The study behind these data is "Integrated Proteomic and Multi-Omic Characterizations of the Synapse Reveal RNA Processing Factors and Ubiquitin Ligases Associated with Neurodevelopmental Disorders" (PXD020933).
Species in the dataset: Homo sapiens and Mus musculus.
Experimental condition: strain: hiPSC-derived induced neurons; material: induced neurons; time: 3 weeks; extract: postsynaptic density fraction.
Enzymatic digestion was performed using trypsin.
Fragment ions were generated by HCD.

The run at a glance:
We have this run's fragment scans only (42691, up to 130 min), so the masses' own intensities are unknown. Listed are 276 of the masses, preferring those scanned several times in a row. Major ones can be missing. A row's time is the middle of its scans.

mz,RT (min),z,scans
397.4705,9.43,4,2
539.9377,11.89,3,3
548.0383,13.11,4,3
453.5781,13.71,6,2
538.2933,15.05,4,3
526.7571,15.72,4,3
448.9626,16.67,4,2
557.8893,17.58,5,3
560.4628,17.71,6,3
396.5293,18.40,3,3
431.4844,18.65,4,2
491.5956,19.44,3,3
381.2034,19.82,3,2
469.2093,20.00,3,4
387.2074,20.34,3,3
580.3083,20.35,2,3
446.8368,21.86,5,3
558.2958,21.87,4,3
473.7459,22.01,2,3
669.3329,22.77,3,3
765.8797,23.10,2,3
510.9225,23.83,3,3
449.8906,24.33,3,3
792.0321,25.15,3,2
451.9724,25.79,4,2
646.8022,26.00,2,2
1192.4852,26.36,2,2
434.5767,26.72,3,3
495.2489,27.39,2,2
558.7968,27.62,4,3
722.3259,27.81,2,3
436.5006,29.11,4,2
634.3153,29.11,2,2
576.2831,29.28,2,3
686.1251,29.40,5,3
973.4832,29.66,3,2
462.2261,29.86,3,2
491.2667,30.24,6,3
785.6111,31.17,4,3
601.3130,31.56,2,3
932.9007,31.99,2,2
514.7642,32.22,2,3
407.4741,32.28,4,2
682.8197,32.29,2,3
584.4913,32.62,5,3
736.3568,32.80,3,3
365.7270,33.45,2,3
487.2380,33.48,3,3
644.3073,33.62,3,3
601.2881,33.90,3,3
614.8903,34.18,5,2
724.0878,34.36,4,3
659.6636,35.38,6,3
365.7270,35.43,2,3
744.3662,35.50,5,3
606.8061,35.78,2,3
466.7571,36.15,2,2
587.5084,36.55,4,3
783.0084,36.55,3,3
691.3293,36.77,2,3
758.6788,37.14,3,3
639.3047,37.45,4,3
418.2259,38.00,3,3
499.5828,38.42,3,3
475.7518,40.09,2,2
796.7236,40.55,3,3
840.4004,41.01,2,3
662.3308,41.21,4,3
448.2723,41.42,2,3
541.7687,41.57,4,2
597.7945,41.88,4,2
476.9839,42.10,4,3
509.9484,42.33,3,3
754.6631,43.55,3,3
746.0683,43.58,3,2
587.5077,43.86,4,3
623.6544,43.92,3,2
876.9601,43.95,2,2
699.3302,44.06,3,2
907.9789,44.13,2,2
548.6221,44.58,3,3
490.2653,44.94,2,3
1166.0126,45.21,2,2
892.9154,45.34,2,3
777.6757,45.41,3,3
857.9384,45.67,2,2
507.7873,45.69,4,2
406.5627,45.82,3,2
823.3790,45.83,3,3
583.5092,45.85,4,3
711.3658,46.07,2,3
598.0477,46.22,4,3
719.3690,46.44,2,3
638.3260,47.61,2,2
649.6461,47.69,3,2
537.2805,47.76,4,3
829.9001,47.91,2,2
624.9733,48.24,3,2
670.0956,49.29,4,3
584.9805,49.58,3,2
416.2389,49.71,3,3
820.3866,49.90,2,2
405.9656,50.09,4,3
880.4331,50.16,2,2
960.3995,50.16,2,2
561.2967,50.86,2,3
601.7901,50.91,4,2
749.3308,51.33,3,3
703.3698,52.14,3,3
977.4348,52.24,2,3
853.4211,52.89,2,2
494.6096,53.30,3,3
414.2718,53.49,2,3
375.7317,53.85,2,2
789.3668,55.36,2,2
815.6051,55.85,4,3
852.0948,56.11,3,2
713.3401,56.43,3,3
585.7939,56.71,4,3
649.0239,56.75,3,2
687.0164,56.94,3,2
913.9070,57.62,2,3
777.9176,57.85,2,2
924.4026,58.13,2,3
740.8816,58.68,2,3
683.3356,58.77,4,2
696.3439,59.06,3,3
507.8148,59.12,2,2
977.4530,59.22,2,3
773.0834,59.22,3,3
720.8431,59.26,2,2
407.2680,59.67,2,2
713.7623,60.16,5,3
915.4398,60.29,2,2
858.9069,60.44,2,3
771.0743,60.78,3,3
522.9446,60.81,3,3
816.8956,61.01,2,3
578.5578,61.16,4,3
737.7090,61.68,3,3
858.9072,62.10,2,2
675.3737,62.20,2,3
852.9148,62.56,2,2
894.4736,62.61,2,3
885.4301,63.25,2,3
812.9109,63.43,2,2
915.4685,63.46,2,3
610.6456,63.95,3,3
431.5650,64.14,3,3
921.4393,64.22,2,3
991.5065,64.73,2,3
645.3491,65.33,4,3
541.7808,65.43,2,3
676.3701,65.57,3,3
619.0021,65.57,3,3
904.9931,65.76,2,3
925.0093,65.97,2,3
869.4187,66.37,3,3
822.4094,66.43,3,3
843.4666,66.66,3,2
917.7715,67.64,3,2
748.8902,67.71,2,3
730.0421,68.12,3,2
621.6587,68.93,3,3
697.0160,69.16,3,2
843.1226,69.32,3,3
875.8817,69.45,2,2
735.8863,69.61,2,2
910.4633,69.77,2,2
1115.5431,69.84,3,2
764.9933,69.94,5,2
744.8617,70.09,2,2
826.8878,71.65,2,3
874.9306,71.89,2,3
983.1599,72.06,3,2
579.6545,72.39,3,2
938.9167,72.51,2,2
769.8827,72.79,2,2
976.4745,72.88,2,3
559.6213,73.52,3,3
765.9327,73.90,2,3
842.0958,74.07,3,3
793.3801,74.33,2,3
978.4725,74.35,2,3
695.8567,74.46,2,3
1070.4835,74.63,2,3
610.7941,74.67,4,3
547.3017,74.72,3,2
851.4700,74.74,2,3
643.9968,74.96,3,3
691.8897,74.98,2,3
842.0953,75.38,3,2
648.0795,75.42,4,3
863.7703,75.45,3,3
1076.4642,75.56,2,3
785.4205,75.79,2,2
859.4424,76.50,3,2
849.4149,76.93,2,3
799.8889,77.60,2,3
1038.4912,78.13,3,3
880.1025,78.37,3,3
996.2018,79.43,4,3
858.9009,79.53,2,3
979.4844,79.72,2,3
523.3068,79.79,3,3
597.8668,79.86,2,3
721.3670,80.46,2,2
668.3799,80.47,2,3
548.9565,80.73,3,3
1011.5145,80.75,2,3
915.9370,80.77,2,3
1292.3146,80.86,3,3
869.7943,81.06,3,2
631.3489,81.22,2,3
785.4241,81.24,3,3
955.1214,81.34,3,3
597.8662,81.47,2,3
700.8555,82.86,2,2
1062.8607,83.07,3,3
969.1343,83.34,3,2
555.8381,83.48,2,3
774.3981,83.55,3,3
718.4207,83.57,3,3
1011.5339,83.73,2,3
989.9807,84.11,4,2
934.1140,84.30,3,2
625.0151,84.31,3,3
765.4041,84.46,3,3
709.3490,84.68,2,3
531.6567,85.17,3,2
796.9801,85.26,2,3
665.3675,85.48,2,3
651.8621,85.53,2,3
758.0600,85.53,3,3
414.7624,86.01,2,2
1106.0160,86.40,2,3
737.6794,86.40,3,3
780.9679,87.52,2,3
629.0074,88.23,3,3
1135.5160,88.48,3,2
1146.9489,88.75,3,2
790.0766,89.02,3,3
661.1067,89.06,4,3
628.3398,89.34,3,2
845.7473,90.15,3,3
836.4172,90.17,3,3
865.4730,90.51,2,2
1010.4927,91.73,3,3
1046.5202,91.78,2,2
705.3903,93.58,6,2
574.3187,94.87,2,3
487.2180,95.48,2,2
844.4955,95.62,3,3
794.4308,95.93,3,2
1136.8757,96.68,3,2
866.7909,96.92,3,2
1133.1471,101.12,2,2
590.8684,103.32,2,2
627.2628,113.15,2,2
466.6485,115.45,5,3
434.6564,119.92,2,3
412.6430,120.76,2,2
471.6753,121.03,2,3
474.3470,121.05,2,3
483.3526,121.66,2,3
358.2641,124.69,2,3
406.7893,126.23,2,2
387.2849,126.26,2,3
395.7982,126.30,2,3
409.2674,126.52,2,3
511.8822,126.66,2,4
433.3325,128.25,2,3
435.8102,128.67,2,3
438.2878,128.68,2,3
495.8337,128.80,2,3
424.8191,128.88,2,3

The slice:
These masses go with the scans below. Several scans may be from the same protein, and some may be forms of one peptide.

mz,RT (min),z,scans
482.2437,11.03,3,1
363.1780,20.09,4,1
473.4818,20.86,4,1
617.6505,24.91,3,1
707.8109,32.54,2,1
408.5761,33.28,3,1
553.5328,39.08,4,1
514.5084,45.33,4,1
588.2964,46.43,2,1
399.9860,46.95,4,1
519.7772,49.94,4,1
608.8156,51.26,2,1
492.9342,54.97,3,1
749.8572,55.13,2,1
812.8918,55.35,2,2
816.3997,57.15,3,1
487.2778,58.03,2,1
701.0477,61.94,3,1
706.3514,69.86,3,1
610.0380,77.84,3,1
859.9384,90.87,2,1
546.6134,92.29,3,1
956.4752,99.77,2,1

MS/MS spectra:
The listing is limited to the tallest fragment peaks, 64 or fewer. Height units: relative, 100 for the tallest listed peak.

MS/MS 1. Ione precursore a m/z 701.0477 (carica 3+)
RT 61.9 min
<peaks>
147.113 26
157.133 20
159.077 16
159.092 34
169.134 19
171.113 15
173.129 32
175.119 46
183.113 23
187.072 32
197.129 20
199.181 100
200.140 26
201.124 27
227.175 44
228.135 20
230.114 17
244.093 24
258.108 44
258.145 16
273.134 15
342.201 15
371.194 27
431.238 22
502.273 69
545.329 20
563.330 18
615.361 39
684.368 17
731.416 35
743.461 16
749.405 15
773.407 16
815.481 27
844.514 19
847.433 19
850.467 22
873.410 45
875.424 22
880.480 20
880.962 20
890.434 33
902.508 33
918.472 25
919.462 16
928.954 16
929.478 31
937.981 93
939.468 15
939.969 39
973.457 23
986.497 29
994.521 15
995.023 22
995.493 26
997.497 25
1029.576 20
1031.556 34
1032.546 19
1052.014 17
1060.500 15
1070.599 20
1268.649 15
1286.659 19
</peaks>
Peak identities:
y1	175.119
a2	199.181
b2	227.175
b3	342.201
y3	431.238
y4	502.273
y5	615.361
y6-18	684.368
y13^2	773.407
y7	815.481
y15^2	880.480
y8	902.508
y16-17^2	929.478
y16^2	937.981
y17^2	994.521
y17^2 isotope	995.023
y9	1031.556
b9	1070.599
b11-18	1268.649
b11	1286.659
Possible sequences:
* LLDTLRETQESLSLAQQR: 0.99

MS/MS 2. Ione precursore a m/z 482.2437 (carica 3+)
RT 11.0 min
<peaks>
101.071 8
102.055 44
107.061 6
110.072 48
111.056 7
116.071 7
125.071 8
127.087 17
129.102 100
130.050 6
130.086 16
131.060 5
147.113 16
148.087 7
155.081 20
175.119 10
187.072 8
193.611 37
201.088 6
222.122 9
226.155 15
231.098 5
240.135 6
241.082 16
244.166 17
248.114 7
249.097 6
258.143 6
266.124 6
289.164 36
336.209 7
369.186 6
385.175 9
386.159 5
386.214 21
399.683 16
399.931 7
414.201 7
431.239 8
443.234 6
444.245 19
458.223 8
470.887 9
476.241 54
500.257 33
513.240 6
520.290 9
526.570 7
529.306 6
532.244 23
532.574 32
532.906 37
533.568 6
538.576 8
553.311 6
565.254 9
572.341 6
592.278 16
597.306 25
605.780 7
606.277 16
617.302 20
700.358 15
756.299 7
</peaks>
Peak identities:
a1	102.055
y1-18	129.102
y1-17	130.086
y1	147.113
y2-18	226.155
a2	231.098
b2-18	241.082
y2	244.166
y6^2	336.209
y4	444.245
prec-18^3	476.241
y9-18^2	520.290
y5	572.341
b10-18^2	592.278
b6-18	756.299
Possible sequences:
* EEEEKEVKEAPK: 0.90

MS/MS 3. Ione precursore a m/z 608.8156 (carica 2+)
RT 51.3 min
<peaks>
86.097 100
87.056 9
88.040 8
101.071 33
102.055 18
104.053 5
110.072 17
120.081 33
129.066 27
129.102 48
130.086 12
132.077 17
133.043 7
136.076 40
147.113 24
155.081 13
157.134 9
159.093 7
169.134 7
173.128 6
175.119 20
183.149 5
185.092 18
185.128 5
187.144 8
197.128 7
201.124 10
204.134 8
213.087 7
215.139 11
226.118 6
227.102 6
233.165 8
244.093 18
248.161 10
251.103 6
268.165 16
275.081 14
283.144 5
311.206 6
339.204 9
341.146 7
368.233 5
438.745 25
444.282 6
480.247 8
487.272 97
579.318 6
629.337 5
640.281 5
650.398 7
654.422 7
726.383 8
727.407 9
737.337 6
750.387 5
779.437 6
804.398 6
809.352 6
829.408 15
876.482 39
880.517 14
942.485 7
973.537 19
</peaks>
Peak identities:
imm(L/I)	86.097
imm(D)	88.040
a2	101.071
imm(E)	102.055
imm(F)	120.081
b2	129.066
y1-18	129.102
y1-17	130.086
y1	147.113
int. AL-28	157.134
int. DP-28	185.092
int. AL	185.128
int. LT-28	187.144
int. LT-18	197.128
int. DP	213.087
int. LT	215.139
int. PE	227.102
b3	244.093
y2	248.161
b4	341.146
y8^2	438.745
y9^2	487.272
y7	779.437
y8	876.482
y9	973.537
Possible sequences:
* GADPPEFAALTK: 0.99

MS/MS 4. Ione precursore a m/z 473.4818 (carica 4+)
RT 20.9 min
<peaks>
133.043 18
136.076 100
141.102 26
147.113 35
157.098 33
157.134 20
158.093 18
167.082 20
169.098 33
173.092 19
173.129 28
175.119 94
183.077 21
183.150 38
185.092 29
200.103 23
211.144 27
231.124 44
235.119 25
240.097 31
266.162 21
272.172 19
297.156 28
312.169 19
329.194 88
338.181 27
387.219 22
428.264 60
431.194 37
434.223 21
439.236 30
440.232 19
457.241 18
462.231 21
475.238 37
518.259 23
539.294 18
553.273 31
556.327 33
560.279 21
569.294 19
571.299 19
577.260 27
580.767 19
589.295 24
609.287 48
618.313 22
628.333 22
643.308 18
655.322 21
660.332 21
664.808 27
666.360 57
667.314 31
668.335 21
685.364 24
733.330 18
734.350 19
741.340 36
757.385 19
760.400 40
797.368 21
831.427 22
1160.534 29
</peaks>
Peak identities:
imm(C(cam))	133.043
imm(Y)	136.076
y1-17	158.093
y1	175.119
a2	183.150
b2	211.144
int. PAQ	297.156
y2	338.181
y4	553.273
y9^2	580.767
y5	667.314
y12^2	741.340
y9	1160.534
Possible sequences:
* LPAQPSHPHC(+57.02)VNNTYR: 0.99

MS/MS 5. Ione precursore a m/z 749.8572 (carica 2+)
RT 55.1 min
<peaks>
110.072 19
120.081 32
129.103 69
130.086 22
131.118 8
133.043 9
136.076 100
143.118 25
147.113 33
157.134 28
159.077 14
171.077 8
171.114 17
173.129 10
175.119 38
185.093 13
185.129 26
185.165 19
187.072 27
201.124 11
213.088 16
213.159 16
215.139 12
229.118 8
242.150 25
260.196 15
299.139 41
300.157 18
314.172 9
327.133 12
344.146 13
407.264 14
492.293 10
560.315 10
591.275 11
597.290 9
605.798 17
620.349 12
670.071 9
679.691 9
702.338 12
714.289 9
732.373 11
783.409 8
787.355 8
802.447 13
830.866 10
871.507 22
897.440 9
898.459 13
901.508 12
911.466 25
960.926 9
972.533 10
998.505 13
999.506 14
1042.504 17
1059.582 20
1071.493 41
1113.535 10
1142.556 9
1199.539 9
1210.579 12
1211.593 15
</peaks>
Peak identities:
imm(F)	120.081
y1-18	129.103
y1-17	130.086
imm(C(cam))	133.043
y1	147.113
a2	159.077
b2	187.072
y2	260.196
b3	300.157
y3	407.264
y10-18^2	591.275
y8	911.466
y9	1071.493
y10	1199.539
Possible sequences:
* GELQC(+57.02)C(+57.02)GSSLFLK: 0.99
Probable second peptide in the scan: GLDPDTNYQFAVR/2 at m/z 748.36, with b2 171.114, y1 175.119, y4 492.293, y5 620.349, y6 783.409, y8 998.505, y9 1113.535, y10 1210.579

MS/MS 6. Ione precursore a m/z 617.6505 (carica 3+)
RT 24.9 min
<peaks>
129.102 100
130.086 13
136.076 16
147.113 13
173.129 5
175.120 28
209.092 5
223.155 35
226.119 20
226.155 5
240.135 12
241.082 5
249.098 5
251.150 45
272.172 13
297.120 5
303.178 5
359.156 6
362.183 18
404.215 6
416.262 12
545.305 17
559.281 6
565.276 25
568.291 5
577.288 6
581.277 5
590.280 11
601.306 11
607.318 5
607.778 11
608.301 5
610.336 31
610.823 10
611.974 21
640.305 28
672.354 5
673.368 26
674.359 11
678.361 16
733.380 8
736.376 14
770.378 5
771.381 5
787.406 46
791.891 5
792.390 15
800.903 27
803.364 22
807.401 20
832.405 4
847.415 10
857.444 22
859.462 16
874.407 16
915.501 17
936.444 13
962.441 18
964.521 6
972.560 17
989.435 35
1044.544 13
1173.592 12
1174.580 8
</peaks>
Peak identities:
y1	175.120
a2	223.155
b2	251.150
y2	303.178
b3-18	362.183
y3	416.262
y4	545.305
b5	565.276
b10-17^2	581.277
prec-17^3	611.974
y5	673.368
b6	678.361
y12^2	736.376
y6-17	770.378
y6	787.406
y13-18^2	791.891
y13-17^2	792.390
y13^2	800.903
b7	807.401
y14^2	857.444
y7	915.501
b8	936.444
y8	1044.544
y9	1173.592
Possible sequences:
* HLEGQLEEKNQELQR: 0.99

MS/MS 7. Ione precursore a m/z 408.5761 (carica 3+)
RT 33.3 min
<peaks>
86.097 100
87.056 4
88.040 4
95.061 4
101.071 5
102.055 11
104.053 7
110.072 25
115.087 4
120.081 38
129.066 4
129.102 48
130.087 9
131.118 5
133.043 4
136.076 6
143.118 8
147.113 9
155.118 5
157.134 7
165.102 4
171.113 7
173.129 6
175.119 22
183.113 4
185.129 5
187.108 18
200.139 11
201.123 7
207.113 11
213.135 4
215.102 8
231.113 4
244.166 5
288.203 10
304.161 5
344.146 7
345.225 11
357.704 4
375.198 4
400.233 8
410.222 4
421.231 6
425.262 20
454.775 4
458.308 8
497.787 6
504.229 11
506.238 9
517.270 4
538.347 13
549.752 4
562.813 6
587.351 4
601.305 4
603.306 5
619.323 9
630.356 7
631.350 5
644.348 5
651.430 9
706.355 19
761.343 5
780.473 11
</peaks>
Peak identities:
imm(L/I)	86.097
imm(D)	88.040
imm(E)	102.055
imm(H)	110.072
y1	175.119
y3^2	213.135
y2	288.203
int. DVE	344.146
b7^2	400.233
y3	425.262
y8^2	497.787
y4	538.347
y5	651.430
y6	780.473
Possible sequences:
* TKDVEILHLR: 0.99

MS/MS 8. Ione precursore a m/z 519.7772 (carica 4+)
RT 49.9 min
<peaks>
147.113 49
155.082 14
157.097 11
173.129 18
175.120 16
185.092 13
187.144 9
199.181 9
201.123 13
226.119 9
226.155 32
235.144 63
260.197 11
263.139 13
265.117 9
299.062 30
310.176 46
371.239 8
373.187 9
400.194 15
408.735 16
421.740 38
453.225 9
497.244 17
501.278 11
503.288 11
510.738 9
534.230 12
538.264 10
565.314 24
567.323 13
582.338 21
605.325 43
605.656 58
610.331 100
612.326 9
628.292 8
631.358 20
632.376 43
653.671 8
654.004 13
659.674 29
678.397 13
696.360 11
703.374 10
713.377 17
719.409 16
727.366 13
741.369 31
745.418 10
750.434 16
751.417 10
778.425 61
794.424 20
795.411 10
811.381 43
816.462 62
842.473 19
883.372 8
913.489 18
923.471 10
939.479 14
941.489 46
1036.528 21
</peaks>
Peak identities:
y1	147.113
a2	235.144
b2	263.139
y2	310.176
int. TIR	371.239
y5	567.323
y15^3	605.325
y15^3 isotope	605.656
int. PKDEAS	628.292
y16^3	659.674
y6	696.360
y7	811.381
y8	939.479
y9	1036.528
Possible sequences:
* VYTIRPYFPKDEASVYK: 0.99

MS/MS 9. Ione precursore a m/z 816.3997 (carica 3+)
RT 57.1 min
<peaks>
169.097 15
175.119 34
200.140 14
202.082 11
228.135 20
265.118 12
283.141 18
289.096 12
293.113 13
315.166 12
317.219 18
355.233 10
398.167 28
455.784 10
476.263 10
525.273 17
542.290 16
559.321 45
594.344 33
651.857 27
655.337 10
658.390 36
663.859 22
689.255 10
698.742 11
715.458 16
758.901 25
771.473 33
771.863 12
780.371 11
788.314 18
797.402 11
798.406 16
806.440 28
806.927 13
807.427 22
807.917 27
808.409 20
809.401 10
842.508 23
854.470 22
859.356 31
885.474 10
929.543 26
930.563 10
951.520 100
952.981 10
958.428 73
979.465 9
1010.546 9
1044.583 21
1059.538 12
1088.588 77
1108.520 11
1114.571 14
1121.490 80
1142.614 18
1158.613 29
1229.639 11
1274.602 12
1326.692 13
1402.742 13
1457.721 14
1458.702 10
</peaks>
Peak identities:
a2	265.118
int. PAN	283.141
b2	293.113
y3	317.219
int. PAND	398.167
y5-17	542.290
y5	559.321
y13-17^2	655.337
y6	658.390
y13^2	663.859
b6	689.255
y7	771.473
b7	788.314
y8	842.508
b8	859.356
y9	929.543
b9	958.428
y10	1044.583
b10	1121.490
y11	1158.613
y12	1229.639
y13	1326.692
Possible sequences:
* YESGDHVAVYPANDSALVNQLGK: 0.99

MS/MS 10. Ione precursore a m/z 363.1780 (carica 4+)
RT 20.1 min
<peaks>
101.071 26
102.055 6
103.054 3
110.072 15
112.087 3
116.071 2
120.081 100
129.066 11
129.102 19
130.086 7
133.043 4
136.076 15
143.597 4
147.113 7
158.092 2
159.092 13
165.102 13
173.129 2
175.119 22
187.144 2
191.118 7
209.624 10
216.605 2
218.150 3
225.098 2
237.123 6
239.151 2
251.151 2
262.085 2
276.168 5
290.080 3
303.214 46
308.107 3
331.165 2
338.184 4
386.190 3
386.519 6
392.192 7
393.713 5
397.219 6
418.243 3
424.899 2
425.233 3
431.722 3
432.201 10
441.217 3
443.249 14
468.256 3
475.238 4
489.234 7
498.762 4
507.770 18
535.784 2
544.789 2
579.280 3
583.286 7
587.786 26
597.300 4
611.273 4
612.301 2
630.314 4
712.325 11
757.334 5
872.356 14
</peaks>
Peak identities:
a2	101.071
imm(E)	102.055
imm(R-17)	112.087
imm(F)	120.081
b2	129.066
imm(C(cam))	133.043
y2-17^2	143.597
y1-17	158.092
y1	175.119
y3^2	209.624
int. C(+57.02)E-28	262.085
int. C(+57.02)E	290.080
y2	303.214
int. FC(+57.02)	308.107
y10^4	331.165
y9^3	392.192
y6^2	393.713
y3	418.243
y10^3	441.217
y7^2	443.249
int. VRPD	468.256
y8-18^2	498.762
y8^2	507.770
y9^2	587.786
Possible sequences:
* GAFC(+57.02)EVRPDDKR: 0.99

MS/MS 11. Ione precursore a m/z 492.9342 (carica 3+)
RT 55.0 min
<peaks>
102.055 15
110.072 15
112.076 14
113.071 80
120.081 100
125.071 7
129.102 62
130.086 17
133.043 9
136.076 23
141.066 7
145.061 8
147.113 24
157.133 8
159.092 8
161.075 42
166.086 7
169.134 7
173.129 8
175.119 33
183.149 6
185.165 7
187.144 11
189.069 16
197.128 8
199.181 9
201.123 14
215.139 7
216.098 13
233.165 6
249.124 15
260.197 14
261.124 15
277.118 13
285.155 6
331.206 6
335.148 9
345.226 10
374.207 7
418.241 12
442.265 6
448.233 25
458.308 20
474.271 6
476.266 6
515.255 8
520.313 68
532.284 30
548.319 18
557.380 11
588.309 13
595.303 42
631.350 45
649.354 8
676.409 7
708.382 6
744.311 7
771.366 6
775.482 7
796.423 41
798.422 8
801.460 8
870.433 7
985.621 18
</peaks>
Peak identities:
imm(E)	102.055
imm(F)	120.081
y1	175.119
y3	345.226
y4	458.308
y5	557.380
Possible sequences:
* M(+15.99)EGFPKDVVILGR: 0.90
Probable second peptide in the scan: SGALLAC(+57.02)GIVNSGVR/3 at m/z 491.93, with b2 145.061, b3 216.098, y3 331.206, y4 418.241, b5 442.265, y5 532.284, y6 631.350, y8 801.460

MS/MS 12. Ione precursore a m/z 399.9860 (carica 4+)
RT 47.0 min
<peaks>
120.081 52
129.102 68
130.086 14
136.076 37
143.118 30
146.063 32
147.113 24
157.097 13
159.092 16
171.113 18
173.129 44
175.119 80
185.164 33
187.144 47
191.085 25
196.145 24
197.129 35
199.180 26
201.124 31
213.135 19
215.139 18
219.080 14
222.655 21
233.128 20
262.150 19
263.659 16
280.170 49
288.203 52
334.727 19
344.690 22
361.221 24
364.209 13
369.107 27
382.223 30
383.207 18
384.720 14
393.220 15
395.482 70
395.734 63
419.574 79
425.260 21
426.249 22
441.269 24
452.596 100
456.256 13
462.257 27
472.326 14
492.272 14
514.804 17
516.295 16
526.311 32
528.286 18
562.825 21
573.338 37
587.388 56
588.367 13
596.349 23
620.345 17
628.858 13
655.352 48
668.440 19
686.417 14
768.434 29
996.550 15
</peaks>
Peak identities:
y1	175.119
y3^2	222.655
y4^2	280.170
y2	288.203
y5^2	344.690
prec-18^4	395.482
prec-18^4 isotope	395.734
y10^3	419.574
y11^3	452.596
y8-17^2	528.286
y10-17^2	620.345
y10^2	628.858
Possible sequences:
* QLVALLRDEDRLR: 0.99

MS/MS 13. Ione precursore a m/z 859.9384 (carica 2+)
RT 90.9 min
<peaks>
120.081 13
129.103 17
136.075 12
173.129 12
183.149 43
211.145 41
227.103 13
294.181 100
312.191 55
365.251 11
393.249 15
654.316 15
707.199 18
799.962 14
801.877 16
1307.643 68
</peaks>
Peak identities: nothing assigned
Possible sequences: none found

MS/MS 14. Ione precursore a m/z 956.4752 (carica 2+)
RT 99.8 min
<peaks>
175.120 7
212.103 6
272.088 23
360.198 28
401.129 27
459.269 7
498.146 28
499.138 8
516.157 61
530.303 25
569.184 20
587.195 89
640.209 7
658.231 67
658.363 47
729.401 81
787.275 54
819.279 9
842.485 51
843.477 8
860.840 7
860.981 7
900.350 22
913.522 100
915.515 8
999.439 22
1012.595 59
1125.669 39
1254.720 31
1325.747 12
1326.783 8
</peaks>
Peak identities:
y1	175.120
b2	272.088
y3	360.198
b3	401.129
y4	459.269
b4-18	498.146
b4-17	499.138
b4	516.157
y5	530.303
b5-18	569.184
b5	587.195
b6	658.231
y6	658.363
y7	729.401
b7	787.275
y8	842.485
b8	900.350
y9	913.522
b9	999.439
y10	1012.595
y11	1125.669
y12	1254.720
y13	1325.747
Possible sequences:
* (+27.99)-NEEDAAELVALAQAVNAR: 0.90

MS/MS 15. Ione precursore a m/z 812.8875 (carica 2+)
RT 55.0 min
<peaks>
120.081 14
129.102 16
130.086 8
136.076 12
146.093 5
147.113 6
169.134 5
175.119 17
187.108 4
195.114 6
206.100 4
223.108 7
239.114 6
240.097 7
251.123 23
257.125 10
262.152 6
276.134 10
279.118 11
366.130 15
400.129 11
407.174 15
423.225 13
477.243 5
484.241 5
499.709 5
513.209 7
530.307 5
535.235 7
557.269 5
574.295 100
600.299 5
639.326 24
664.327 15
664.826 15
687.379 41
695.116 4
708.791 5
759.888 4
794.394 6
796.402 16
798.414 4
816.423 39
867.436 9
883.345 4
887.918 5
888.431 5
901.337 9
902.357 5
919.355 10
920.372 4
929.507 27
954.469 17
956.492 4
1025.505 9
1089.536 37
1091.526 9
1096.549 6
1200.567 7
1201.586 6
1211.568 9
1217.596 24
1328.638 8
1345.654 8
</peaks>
Peak identities:
imm(F)	120.081
y1	175.119
a2	251.123
int. QQ	257.125
y2	262.152
int. FQ	276.134
b2	279.118
b3	407.174
y4	477.243
b4	535.235
y5-17	557.269
y5	574.295
y10-18^2	600.299
y11-18^2	664.327
y11-18^2 isotope	664.826
y6	687.379
y7-18	798.414
y7	816.423
b7-17	920.372
y8	929.507
y9	1089.536
y10-17	1200.567
y10	1217.596
y11-17	1328.638
y11	1345.654
Possible sequences:
* MFQQC(+57.02)LELPSQSR with an M+1 precursor: 0.90

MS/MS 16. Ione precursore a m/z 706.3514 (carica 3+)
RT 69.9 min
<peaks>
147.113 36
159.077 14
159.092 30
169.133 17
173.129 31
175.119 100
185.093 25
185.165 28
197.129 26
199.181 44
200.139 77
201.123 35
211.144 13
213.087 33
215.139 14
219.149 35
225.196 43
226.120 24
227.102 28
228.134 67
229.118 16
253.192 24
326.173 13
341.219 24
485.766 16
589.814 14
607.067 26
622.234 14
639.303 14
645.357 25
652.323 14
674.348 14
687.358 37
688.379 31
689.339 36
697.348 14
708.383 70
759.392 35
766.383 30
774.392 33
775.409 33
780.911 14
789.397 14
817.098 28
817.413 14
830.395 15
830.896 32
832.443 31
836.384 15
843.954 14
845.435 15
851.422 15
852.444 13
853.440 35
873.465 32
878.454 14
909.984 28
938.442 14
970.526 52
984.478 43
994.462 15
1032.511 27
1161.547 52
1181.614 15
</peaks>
Peak identities:
y1	175.119
a2	200.139
b2	228.134
b3	341.219
y7	836.384
y9	994.462
Possible sequences:
* NIIVFYGSQTGTAEEFANR: 0.45
* another sequence or form: 0.55

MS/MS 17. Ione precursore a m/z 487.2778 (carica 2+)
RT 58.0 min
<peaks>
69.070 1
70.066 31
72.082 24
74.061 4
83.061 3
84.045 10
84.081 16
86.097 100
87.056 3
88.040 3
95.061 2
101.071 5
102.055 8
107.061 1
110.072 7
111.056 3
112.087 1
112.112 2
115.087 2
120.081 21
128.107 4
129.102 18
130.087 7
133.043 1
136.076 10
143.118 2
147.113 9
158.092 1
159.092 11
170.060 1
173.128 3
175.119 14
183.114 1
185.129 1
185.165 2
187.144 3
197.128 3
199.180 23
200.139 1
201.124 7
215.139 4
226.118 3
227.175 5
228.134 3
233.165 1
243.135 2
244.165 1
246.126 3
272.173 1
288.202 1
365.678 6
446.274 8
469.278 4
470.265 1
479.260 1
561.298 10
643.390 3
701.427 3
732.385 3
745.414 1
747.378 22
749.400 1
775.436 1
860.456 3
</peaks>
Peak identities:
imm(V)	72.082
imm(T)	74.061
imm(L/I)	86.097
imm(D)	88.040
imm(R-17)	112.087
y1-17	158.092
imm(W)	159.092
int. TV-28	173.128
y1	175.119
int. TV-18	183.114
a2	199.180
int. TV	201.124
b2	227.175
y6-17^2	365.678
y4	446.274
y5	561.298
y6	747.378
y7	860.456
Possible sequences:
* LLWDTVAR: 0.99

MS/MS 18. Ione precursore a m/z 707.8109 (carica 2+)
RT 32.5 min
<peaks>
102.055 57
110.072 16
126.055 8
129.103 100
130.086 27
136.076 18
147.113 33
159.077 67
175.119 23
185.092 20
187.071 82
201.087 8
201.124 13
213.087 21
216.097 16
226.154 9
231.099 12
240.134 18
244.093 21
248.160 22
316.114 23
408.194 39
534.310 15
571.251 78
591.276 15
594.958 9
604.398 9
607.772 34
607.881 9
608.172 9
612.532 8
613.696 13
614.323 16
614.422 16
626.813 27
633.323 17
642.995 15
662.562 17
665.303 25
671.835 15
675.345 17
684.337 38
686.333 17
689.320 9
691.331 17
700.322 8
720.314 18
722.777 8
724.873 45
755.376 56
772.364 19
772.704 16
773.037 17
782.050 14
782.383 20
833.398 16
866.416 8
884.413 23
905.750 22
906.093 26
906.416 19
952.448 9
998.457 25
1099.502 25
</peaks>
Peak identities:
imm(E)	102.055
y1-18	129.103
y1-17	130.086
imm(Y)	136.076
y1	147.113
a2	159.077
b2	187.071
y2	248.160
b3	316.114
y3	408.194
y4	571.251
y5	684.337
y6	755.376
y7-18	866.416
y7	884.413
y8	998.457
y9	1099.502
Possible sequences:
* DAETNEAIYC(+57.02)TK: 0.99

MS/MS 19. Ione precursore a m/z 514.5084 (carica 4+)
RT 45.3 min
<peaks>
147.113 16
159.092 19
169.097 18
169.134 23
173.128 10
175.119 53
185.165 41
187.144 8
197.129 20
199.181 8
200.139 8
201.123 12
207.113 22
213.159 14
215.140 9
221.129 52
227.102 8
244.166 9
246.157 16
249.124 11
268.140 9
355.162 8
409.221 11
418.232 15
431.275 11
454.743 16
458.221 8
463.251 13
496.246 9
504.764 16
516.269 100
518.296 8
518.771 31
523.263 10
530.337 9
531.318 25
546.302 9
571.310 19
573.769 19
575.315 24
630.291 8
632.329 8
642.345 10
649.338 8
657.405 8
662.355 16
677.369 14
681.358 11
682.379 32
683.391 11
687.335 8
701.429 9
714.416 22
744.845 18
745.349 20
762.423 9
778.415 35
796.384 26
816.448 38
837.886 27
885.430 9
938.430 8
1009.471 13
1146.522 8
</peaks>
Peak identities:
imm(W)	159.092
b2	169.097
y1	175.119
y3	431.275
y4	546.302
y9^2	573.769
y11^2	687.335
y12^2	744.845
y12^2 isotope	745.349
y13^2	837.886
y14-18^2	885.430
y7	938.430
y8	1009.471
y9	1146.522
Possible sequences:
* APVIWDNIHANDYDQKR: 0.99

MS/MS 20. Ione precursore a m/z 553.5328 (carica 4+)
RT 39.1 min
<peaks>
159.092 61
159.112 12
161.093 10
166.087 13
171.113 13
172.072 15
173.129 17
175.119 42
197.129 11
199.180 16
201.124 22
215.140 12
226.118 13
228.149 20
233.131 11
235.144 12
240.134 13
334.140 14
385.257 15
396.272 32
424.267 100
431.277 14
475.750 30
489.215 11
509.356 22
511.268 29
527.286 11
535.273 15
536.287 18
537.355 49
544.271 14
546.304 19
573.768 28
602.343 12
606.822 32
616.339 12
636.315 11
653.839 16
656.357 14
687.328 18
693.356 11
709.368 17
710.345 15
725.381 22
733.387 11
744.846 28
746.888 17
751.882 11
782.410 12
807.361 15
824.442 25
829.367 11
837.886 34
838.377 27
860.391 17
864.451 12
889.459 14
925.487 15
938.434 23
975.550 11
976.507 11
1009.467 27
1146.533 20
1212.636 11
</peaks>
Relative to scan 19, the neutral mass is about 156.10 Da heavier. Recurring here: that scan's y4, y7, y8, y9, y9^2, y11^2, y12^2 and y13^2.
Peak identities:
imm(W)	159.092
y1	175.119
int. PV	197.129
b2	228.149
a4	396.272
b4	424.267
y3	431.277
a5	509.356
b5	537.355
y4	546.304
y9^2	573.768
y11^2	687.328
y5	709.368
y12^2	744.846
b13^2	751.882
y6-17	807.361
y13-17^2	829.367
y13^2	837.886
y7	938.434
y8	1009.467
y9	1146.533
Possible sequences:
* RAPVIWDNIHANDYDQKR: 0.99

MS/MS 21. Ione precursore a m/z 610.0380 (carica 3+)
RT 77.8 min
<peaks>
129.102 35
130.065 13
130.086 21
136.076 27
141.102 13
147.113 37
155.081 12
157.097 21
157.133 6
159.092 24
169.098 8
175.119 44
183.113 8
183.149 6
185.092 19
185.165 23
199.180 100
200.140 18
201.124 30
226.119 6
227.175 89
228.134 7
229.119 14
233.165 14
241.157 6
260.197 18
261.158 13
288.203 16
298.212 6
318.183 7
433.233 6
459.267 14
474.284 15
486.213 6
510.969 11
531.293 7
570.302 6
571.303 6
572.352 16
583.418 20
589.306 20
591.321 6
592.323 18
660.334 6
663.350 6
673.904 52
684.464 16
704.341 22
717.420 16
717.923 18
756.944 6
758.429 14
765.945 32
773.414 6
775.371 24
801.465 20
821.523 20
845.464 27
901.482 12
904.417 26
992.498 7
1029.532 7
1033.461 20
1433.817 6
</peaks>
Peak identities:
y1-18	129.102
y1-17	130.086
y1	147.113
a2	199.180
b2	227.175
y2	260.197
b3	298.212
y14^3	510.969
y5	583.418
int. PDSLLH	663.350
y12^2	673.904
y6	684.464
y13^2	717.420
y13^2 isotope	717.923
y14-18^2	756.944
y14^2	765.945
y15^2	801.465
y7	821.523
Possible sequences:
* ILAPSPDSLLHTPLIIK: 0.99

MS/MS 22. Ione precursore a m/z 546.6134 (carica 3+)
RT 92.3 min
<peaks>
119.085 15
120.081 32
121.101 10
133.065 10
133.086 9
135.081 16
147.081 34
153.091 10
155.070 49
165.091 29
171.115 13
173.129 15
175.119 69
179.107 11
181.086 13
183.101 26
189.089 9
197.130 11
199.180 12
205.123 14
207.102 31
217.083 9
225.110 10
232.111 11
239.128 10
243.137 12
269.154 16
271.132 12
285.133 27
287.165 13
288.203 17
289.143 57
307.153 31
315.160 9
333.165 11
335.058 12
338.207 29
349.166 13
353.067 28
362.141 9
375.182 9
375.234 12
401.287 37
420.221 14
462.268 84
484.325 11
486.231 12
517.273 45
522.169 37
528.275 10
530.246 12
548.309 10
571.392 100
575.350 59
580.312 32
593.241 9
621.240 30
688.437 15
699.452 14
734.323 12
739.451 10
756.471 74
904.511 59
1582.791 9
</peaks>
Peak identities:
y1	175.119
a2	232.111
int. VDM(+15.99)	362.141
y3	375.234
y4	462.268
b4	522.169
y5	575.350
a5	593.241
b5	621.240
y6	688.437
b6	734.323
y8	904.511
Possible sequences:
* C(+57.02)VDM(+15.99)VISELISTVR: 0.99

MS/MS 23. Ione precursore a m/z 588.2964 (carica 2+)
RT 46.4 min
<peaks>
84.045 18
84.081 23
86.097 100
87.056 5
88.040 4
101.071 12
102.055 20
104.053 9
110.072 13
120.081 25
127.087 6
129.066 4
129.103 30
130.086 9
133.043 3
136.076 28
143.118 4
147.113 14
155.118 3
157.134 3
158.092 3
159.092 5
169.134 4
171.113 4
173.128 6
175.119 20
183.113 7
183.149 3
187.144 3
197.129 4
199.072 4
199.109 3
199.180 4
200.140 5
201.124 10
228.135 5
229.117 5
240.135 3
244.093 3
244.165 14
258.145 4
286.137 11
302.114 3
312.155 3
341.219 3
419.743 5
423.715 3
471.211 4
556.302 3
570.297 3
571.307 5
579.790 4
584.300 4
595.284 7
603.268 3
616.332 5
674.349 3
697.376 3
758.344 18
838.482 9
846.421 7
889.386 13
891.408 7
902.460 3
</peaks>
Peak identities:
imm(E-18)	84.045
imm(K-17)	84.081
imm(L/I)	86.097
imm(E)	102.055
imm(M)	104.053
y1-18	129.103
y1-17	130.086
imm(C(cam))	133.043
y1	147.113
a2	173.128
b2-18	183.113
b2	201.124
y2	244.165
b3-18	312.155
y7^2	423.715
int. PTMC(+57.02)I	603.268
y7	846.421
Possible sequences:
* LSEPTMC(+57.02)IPK: 0.90

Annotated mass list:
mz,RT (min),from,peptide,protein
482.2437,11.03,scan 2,EEEEKEVKEAPK,NEFM
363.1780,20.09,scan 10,GAFC(+57.02)EVRPDDKR,OGA
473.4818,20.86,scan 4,LPAQPSHPHC(+57.02)VNNTYR,KLHL22
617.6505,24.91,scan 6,HLEGQLEEKNQELQR,PPFIA2
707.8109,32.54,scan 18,DAETNEAIYC(+57.02)TK,RALGAPA1
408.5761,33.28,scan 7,TKDVEILHLR,SPECC1L
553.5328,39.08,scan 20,RAPVIWDNIHANDYDQKR,OGA
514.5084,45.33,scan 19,APVIWDNIHANDYDQKR,OGA
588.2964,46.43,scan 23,LSEPTMC(+57.02)IPK,PAK5
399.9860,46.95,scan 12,QLVALLRDEDRLR,EPN1
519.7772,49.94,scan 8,VYTIRPYFPKDEASVYK,OGA
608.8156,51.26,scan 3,GADPPEFAALTK,PPFIA2
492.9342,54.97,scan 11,M(+15.99)EGFPKDVVILGR,OGA
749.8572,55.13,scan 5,GELQC(+57.02)C(+57.02)GSSLFLK,ABCA3
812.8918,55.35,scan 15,MFQQC(+57.02)LELPSQSR with an M+1 precursor,NCKAP1
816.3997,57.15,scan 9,YESGDHVAVYPANDSALVNQLGK,POR
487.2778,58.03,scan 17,LLWDTVAR,ABCA3
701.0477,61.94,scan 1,LLDTLRETQESLSLAQQR,PPFIA2
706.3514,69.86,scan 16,NIIVFYGSQTGTAEEFANR (only a guess),"POR, if the peptide is right"
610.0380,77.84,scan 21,ILAPSPDSLLHTPLIIK,ABCA3
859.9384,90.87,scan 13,unlabelled,-
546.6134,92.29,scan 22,C(+57.02)VDM(+15.99)VISELISTVR,DNM1
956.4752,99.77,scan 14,(+27.99)-NEEDAAELVALAQAVNAR,UBA1

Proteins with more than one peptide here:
- Scans 1, 3 and 6: 3 peptides of Liprin-alpha-2 (PPFIA2, O75334). These scans cover residues 45-62, 97-108 and 436-450 of its 1257 residues.
- Scans 5, 17 and 21: 3 peptides of Phospholipid-transporting ATPase ABCA3 (ABCA3, Q99758). These scans cover residues 739-751, 1368-1384 and 1552-1559 of its 1704 residues.
- Scans 8, 10, 11, 19 and 20: 5 peptides of Protein O-GlcNAcase (OGA, O60502). These scans cover residues 273-290, 714-730, 875-886 and 902-914 of its 916 residues.